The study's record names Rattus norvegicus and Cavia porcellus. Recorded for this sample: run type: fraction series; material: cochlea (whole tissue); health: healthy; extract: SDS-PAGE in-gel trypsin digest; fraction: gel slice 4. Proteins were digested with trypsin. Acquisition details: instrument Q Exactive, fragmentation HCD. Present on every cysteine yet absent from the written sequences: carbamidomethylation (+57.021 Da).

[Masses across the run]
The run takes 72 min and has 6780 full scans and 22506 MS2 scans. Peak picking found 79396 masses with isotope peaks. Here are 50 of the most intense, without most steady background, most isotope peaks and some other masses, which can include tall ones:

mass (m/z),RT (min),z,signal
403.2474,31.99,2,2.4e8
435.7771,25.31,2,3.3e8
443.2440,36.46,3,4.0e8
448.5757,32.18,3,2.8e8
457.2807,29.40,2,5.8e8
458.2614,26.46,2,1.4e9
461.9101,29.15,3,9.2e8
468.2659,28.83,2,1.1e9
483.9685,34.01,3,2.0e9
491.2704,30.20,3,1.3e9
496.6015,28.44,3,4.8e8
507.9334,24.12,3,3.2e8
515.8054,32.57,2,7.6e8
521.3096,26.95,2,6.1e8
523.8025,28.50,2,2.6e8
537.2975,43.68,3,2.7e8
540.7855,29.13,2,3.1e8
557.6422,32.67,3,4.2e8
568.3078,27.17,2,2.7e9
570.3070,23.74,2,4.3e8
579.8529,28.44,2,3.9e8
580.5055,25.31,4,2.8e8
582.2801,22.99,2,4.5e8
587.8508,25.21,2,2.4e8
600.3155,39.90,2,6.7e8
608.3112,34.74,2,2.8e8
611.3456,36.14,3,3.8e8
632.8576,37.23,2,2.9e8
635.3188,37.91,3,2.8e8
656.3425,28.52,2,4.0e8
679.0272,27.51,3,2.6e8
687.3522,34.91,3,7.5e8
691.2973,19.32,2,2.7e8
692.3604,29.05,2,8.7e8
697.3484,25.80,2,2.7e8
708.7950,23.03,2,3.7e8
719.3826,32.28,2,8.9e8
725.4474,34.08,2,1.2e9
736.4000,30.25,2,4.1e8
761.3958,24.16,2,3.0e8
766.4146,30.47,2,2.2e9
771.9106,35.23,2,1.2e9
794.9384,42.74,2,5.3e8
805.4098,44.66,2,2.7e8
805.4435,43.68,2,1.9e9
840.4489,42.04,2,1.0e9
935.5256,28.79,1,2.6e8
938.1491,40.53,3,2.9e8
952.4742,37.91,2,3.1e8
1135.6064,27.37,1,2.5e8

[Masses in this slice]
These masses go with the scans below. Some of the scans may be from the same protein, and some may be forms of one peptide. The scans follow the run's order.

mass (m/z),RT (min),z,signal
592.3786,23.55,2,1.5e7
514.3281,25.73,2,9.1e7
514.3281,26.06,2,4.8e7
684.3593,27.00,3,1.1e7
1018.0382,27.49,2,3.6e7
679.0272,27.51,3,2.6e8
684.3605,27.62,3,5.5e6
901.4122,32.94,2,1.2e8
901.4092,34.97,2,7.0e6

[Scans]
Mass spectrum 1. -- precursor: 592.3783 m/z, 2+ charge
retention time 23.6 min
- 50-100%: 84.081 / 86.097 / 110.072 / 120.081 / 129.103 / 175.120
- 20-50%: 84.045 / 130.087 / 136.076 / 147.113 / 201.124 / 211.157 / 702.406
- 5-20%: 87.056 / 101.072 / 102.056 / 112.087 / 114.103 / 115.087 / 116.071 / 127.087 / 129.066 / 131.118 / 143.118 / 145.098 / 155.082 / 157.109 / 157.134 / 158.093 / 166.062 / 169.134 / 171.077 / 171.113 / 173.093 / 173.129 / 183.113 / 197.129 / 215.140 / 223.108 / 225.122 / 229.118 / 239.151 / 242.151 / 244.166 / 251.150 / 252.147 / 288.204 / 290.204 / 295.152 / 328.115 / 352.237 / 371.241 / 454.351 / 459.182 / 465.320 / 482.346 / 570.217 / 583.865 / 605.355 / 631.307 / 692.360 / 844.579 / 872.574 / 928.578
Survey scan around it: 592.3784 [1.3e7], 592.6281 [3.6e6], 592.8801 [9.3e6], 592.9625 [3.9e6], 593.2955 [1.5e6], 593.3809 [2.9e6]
Peak identities: 175.120 -> y1; 605.355 -> y5; 702.406 -> y6; 928.578 -> y8; 482.346 -> b4; 290.204 -> b5²⁺; 872.574 -> b8; 157.109 -> y1-H2O; 158.093 -> y1-NH3; 295.152 -> y2-NH3; 239.151 -> b2-NH3; 352.237 -> b3-NH3; 465.320 -> b4-NH3; 454.351 -> a4; 844.579 -> a8; 583.865 -> parent-NH3²⁺; 86.097 -> imm. L/I; 110.072 -> imm. H; 112.087 -> imm. R-NH3
Rank 1: RVLLPPPVHR [high]
Protein: Alpha-2-HS-glycoprotein (AHSG, O70159)

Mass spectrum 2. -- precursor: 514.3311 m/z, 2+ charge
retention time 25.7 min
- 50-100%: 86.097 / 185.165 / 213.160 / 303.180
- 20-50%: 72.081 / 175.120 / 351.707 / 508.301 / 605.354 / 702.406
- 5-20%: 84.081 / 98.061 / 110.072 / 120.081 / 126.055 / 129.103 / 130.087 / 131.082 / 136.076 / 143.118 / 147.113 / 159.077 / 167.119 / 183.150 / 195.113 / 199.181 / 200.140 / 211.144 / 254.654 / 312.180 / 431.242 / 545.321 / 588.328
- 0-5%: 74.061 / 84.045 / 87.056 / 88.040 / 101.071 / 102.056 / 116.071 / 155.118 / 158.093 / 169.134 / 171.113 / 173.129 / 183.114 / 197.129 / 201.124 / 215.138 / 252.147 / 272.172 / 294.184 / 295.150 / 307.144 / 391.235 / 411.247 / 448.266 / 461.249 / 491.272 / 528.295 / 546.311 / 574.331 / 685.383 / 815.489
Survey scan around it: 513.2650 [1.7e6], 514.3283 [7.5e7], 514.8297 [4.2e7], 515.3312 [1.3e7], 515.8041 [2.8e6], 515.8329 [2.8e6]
Compared with scan 1, the neutral mass is about 156.09 Da lighter. Recurring here: scan 1's y1, y5 and y6.
Peak identities: 175.120 -> y1; 312.180 -> y2; 411.247 -> y3; 508.301 -> y4; 254.654 -> y4²⁺; 605.354 -> y5; 303.180 -> y5²⁺; 702.406 -> y6; 351.707 -> y6²⁺; 815.489 -> y7; 213.160 -> b2; 158.093 -> y1-NH3; 295.150 -> y2-NH3; 491.272 -> y4-NH3; 588.328 -> y5-NH3; 685.383 -> y6-NH3; 185.165 -> a2; 167.119 -> internal-PP-CO; 169.134 -> internal-PV-CO; 183.150 -> internal-LP-CO; 195.113 -> internal-PP; 197.129 -> internal-PV; 211.144 -> internal-LP; 294.184 -> internal-PPV; 391.235 -> internal-PPPV; 431.242 -> internal-PPVH; 528.295 -> internal-PPPVH; 72.081 -> imm. V; 86.097 -> imm. L/I; 110.072 -> imm. H
Rank 1: VLLPPPVHR [high]
Protein: Alpha-2-HS-glycoprotein (AHSG, O70159)

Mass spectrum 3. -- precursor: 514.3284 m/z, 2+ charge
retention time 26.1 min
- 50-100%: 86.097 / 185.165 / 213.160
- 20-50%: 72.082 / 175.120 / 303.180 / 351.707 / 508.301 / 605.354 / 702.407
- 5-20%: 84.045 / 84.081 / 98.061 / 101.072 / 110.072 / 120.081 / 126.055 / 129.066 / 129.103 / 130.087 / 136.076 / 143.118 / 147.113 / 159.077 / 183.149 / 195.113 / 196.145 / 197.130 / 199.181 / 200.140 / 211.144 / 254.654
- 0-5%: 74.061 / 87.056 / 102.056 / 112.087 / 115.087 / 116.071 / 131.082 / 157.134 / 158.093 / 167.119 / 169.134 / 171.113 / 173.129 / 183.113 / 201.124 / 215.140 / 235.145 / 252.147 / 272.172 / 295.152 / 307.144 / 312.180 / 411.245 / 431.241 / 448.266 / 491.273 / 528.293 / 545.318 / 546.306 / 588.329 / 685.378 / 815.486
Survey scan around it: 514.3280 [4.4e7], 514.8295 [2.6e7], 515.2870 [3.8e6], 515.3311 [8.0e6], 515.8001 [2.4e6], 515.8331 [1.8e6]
Same precursor as scan 2 and at about the same time. The peaks in common include scan 2's y3, y4, y4²⁺, y5, y5²⁺, y6, y6²⁺ and y7.
Peak identities: 175.120 -> y1; 312.180 -> y2; 411.245 -> y3; 508.301 -> y4; 254.654 -> y4²⁺; 605.354 -> y5; 303.180 -> y5²⁺; 702.407 -> y6; 351.707 -> y6²⁺; 815.486 -> y7; 213.160 -> b2; 158.093 -> y1-NH3; 295.152 -> y2-NH3; 491.273 -> y4-NH3; 588.329 -> y5-NH3; 685.378 -> y6-NH3; 185.165 -> a2; 167.119 -> internal-PP-CO; 169.134 -> internal-PV-CO; 183.149 -> internal-LP-CO; 195.113 -> internal-PP; 197.130 -> internal-PV; 211.144 -> internal-LP; 431.241 -> internal-PPVH; 528.293 -> internal-PPPVH; 72.082 -> imm. V; 86.097 -> imm. L/I; 110.072 -> imm. H; 112.087 -> imm. R-NH3
Rank 1: VLLPPPVHR [high]
Protein: Alpha-2-HS-glycoprotein (AHSG, O70159)

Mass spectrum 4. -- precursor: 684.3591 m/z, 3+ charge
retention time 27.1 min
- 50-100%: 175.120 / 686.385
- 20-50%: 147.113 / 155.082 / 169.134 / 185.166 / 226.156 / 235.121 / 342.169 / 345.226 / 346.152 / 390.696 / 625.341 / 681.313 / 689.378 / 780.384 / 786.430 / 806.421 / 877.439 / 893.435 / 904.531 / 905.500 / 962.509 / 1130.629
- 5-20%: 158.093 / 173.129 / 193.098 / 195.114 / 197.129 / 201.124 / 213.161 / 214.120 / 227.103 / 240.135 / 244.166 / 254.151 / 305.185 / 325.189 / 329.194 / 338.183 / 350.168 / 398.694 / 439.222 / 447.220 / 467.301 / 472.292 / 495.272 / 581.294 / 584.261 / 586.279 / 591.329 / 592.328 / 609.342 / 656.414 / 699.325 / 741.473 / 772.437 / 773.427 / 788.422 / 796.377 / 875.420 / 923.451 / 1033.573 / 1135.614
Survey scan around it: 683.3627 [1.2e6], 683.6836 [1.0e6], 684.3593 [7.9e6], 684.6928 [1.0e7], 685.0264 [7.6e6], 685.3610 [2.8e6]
Peak identities: 175.120 -> y1; 329.194 -> y3; 586.279 -> y5; 699.325 -> y6; 350.168 -> y6²⁺; 796.377 -> y7; 398.694 -> y7²⁺; 893.435 -> y8; 447.220 -> y8²⁺; 201.124 -> b2; 338.183 -> b3; 591.329 -> b6; 806.421 -> b9; 962.509 -> b11; 158.093 -> y1-NH3; 173.129 -> a2; 214.120 -> internal-GVG; 254.151 -> internal-PGV; 325.189 -> internal-PGVA
Rank 1: VTHPGVASGVGPVPPP[+15.9949]PCPGR [low]; or VTHPGVASGVGP[+15.9949]VPPPPCPGR [very low]
The peaks do not settle the modification site.
Protein: Alpha-2-HS-glycoprotein (AHSG, O70159), if the peptide is right

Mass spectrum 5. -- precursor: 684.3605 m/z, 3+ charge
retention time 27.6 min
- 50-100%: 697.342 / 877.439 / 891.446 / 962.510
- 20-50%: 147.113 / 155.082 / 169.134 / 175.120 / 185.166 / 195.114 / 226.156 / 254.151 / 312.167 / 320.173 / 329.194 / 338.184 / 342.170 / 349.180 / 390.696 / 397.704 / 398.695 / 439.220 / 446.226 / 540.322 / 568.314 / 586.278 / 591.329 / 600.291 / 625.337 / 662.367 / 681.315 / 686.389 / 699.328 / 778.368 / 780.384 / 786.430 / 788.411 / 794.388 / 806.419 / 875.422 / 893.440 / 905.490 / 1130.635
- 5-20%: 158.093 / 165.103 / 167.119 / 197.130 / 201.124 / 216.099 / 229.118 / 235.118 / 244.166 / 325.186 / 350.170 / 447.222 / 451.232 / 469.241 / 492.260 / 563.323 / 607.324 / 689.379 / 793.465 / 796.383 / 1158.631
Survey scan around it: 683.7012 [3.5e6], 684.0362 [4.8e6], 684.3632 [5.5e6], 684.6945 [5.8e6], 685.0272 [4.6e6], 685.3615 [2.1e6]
Peak identities: 175.120 -> y1; 329.194 -> y3; 165.103 -> y3²⁺; 586.278 -> y5; 699.328 -> y6; 350.170 -> y6²⁺; 796.383 -> y7; 398.695 -> y7²⁺; 893.440 -> y8; 447.222 -> y8²⁺; 201.124 -> b2; 338.184 -> b3; 492.260 -> b5; 591.329 -> b6; 662.367 -> b7; 806.419 -> b9; 905.490 -> b10; 962.510 -> b11; 1158.631 -> b13; 158.093 -> y1-NH3; 312.167 -> y3-NH3; 320.173 -> b3-H2O; 788.411 -> b9-H2O; 1130.635 -> a13; 216.099 -> internal-ASG; 254.151 -> internal-PGV; 469.241 -> internal-PGVASG
Rank 1: VTHPGVASGVGPVPPP[+15.9949]PCPGR [medium]
Protein: Alpha-2-HS-glycoprotein (AHSG, O70159), if the peptide is right

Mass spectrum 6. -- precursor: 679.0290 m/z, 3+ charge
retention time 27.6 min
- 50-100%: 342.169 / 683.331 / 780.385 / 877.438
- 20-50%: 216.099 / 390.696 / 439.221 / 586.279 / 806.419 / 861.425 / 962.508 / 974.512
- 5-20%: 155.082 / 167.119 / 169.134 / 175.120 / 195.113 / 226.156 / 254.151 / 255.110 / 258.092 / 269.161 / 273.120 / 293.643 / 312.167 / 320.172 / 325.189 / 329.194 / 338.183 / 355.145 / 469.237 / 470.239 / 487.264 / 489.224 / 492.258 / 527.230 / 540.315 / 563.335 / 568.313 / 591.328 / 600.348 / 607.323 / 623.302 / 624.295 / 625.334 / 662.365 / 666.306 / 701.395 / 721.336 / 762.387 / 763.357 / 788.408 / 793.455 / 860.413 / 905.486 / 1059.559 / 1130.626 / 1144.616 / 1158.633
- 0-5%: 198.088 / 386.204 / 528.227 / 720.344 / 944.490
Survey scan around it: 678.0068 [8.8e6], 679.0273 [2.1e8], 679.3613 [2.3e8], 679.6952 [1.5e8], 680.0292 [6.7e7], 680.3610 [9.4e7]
Peak identities: 175.120 -> y1; 329.194 -> y3; 489.224 -> y4; 586.279 -> y5; 293.643 -> y5²⁺; 683.331 -> y6; 342.169 -> y6²⁺; 780.385 -> y7; 390.696 -> y7²⁺; 877.438 -> y8; 439.221 -> y8²⁺; 338.183 -> b3; 492.258 -> b5; 591.328 -> b6; 662.365 -> b7; 806.419 -> b9; 905.486 -> b10; 962.508 -> b11; 1059.559 -> b12; 1158.633 -> b13; 312.167 -> y3-NH3; 666.306 -> y6-NH3; 763.357 -> y7-NH3; 860.413 -> y8-NH3; 320.172 -> b3-H2O; 788.408 -> b9-H2O; 944.490 -> b11-H2O; 563.335 -> a6; 155.082 -> internal-PG; 167.119 -> internal-PP-CO; 195.113 -> internal-PP; 198.088 -> internal-ASG-H2O; 216.099 -> internal-ASG; 254.151 -> internal-PGV; 258.092 -> internal-PC; 325.189 -> internal-PGVA; 355.145 -> internal-PPC
Rank 1: VTHPGVASGVGPVPPPPCPGR [high]
Protein: Alpha-2-HS-glycoprotein (AHSG, O70159)

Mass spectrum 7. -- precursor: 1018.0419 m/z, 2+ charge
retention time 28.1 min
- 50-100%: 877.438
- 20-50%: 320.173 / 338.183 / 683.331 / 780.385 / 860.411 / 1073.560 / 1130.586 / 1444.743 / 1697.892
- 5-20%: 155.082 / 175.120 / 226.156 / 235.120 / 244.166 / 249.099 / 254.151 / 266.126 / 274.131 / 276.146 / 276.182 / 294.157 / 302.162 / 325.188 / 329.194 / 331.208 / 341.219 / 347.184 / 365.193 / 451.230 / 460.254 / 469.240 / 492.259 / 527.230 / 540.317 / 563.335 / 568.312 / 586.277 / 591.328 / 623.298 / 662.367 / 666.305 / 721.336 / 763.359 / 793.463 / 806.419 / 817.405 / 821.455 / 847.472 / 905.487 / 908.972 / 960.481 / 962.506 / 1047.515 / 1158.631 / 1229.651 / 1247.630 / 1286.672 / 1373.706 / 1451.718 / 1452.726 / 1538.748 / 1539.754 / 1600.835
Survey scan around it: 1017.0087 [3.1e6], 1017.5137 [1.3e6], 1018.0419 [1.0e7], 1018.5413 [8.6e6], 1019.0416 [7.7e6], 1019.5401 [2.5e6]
Same neutral mass as scan 6, in a different charge state and at about the same time. Recurring here: that scan's b11, b13, y1, y3, y5, y6, y7 and y8.
Peak identities: 175.120 -> y1; 329.194 -> y3; 586.277 -> y5; 683.331 -> y6; 780.385 -> y7; 877.438 -> y8; 1073.560 -> y10; 1130.586 -> y11; 1229.651 -> y12; 1286.672 -> y13; 1373.706 -> y14; 1444.743 -> y15; 1600.835 -> y17; 1697.892 -> y18; 338.183 -> b3; 492.259 -> b5; 591.328 -> b6; 662.367 -> b7; 806.419 -> b9; 905.487 -> b10; 962.506 -> b11; 1158.631 -> b13; 666.305 -> y6-NH3; 763.359 -> y7-NH3; 860.411 -> y8-NH3; 908.972 -> y19-H2O²⁺; 320.173 -> b3-H2O; 563.335 -> a6; 155.082 -> internal-PG; 235.120 -> internal-HP; 254.151 -> internal-PGV; 325.188 -> internal-PGVA; 469.240 -> internal-PGVASG
Rank 1: VTHPGVASGVGPVPPPPCPGR [high]
Protein: Alpha-2-HS-glycoprotein (AHSG, O70159)

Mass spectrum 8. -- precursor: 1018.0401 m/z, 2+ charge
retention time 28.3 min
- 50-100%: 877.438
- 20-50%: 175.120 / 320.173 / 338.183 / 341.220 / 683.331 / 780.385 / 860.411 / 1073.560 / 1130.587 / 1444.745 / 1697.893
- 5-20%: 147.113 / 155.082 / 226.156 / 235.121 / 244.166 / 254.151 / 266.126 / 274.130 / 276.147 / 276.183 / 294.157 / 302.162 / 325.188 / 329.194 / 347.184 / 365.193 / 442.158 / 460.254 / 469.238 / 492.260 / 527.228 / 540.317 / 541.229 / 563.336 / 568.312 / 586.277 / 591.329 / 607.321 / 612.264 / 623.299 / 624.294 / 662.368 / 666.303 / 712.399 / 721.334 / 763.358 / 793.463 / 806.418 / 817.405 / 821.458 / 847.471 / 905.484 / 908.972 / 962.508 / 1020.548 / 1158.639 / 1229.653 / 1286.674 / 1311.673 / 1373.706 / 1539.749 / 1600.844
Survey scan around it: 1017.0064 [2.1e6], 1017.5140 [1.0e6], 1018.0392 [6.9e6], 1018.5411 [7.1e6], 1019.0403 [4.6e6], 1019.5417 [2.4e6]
The same neutral mass as scan 6, in a different charge state. The peaks in common include scan 6's b11, b13, y1, y3, y5, y6, y7 and y8.
Peak identities: 175.120 -> y1; 329.194 -> y3; 586.277 -> y5; 683.331 -> y6; 780.385 -> y7; 877.438 -> y8; 1073.560 -> y10; 1130.587 -> y11; 1229.653 -> y12; 1286.674 -> y13; 1373.706 -> y14; 1444.745 -> y15; 1600.844 -> y17; 1697.893 -> y18; 338.183 -> b3; 492.260 -> b5; 591.329 -> b6; 662.368 -> b7; 806.418 -> b9; 905.484 -> b10; 962.508 -> b11; 1158.639 -> b13; 666.303 -> y6-NH3; 763.358 -> y7-NH3; 860.411 -> y8-NH3; 908.972 -> y19-H2O²⁺; 320.173 -> b3-H2O; 563.336 -> a6; 155.082 -> internal-PG; 235.121 -> internal-HP; 254.151 -> internal-PGV; 325.188 -> internal-PGVA
Rank 1: VTHPGVASGVGPVPPPPCPGR [high]
Protein: Alpha-2-HS-glycoprotein (AHSG, O70159)

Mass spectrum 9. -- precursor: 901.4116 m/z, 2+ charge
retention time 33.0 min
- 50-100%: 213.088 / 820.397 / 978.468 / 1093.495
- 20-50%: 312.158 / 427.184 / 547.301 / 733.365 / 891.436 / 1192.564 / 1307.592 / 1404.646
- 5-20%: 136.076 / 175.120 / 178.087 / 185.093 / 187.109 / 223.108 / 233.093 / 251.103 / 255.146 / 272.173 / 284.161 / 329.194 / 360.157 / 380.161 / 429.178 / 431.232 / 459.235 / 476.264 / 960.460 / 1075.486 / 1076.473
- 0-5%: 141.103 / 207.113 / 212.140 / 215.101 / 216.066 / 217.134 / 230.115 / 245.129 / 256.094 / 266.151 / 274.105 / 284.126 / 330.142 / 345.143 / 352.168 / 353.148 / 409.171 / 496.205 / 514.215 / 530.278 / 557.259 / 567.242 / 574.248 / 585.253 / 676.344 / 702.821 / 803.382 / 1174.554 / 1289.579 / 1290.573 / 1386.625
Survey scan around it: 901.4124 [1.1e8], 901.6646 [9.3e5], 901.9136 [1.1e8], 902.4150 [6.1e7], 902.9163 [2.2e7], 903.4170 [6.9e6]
Peak identities: 175.120 -> y1; 272.173 -> y2; 329.194 -> y3; 476.264 -> y4; 547.301 -> y5; 676.344 -> y6; 733.365 -> y7; 820.397 -> y8; 891.436 -> y9; 978.468 -> y10; 1093.495 -> y11; 1192.564 -> y12; 1307.592 -> y13; 1404.646 -> y14; 702.821 -> y14²⁺; 251.103 -> b2; 255.146 -> y2-NH3; 459.235 -> y4-NH3; 530.278 -> y5-NH3; 960.460 -> y10-H2O; 1075.486 -> y11-H2O; 1076.473 -> y11-NH3; 1174.554 -> y12-H2O; 1289.579 -> y13-H2O; 1290.573 -> y13-NH3; 1386.625 -> y14-H2O; 233.093 -> b2-H2O; 380.161 -> b3-H2O; 223.108 -> a2; 185.093 -> internal-PD-CO; 213.088 -> internal-PD; 217.134 -> internal-FP-CO; 245.129 -> internal-FP; 256.094 -> internal-DSA-H2O; 274.105 -> internal-DSA; 312.158 -> internal-PDV; 345.143 -> internal-ASGE; 360.157 -> internal-FPD; 427.184 -> internal-PDVD; 514.215 -> internal-PDVDS; 585.253 -> internal-PDVDSA; 136.076 -> imm. Y
Rank 1: YSFPDVDSASGEAFGPR [high]
Protein: Alpha-2-HS-glycoprotein (AHSG, O70159)

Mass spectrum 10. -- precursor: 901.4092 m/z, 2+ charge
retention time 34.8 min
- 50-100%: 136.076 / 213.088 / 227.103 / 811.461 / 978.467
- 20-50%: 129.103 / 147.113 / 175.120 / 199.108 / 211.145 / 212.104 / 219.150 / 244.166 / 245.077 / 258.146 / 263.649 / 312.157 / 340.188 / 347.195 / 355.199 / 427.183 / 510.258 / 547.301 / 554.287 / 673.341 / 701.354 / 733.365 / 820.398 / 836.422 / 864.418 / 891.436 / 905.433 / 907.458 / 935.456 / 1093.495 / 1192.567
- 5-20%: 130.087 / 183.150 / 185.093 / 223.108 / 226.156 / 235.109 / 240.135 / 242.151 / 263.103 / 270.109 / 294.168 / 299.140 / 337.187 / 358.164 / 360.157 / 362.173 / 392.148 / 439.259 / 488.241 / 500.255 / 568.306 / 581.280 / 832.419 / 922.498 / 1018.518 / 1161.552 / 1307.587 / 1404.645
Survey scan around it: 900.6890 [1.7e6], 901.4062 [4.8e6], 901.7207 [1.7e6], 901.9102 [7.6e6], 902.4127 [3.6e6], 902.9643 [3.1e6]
The same precursor as scan 9, but 2 min later. The peaks in common include scan 9's y7, y8, y9, y10, y11, y12, y13 and y14.
Peak identities: 175.120 -> y1; 547.301 -> y5; 733.365 -> y7; 820.398 -> y8; 891.436 -> y9; 978.467 -> y10; 1093.495 -> y11; 1192.567 -> y12; 1307.587 -> y13; 1404.645 -> y14; 223.108 -> a2; 312.157 -> internal-PDV; 360.157 -> internal-FPD; 427.183 -> internal-PDVD; 136.076 -> imm. Y
Rank 1: YSFPDVDSASGEAFGPR [high]
Protein: Alpha-2-HS-glycoprotein (AHSG, O70159)

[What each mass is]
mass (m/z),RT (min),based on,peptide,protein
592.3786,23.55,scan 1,RVLLPPPVHR,AHSG
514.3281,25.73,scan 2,VLLPPPVHR,AHSG
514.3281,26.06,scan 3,VLLPPPVHR,AHSG
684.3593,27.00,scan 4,VTHPGVASGVGPVPPP[+15.9949]PCPGR (uncertain),"AHSG, if the peptide is right"
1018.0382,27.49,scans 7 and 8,VTHPGVASGVGPVPPPPCPGR,AHSG
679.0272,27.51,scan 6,VTHPGVASGVGPVPPPPCPGR,AHSG
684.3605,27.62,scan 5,VTHPGVASGVGPVPPP[+15.9949]PCPGR (uncertain),"AHSG, if the peptide is right"
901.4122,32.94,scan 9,YSFPDVDSASGEAFGPR,AHSG
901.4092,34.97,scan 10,YSFPDVDSASGEAFGPR,AHSG

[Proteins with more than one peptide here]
- Scans 1, 2, 3, 6, 7, 8, 9 and 10: 4 peptides of Alpha-2-HS-glycoprotein (AHSG, O70159). These scans cover residues 295-304, 311-327 and 332-352 of its 358 residues. Scans 4 and 5 may belong here too.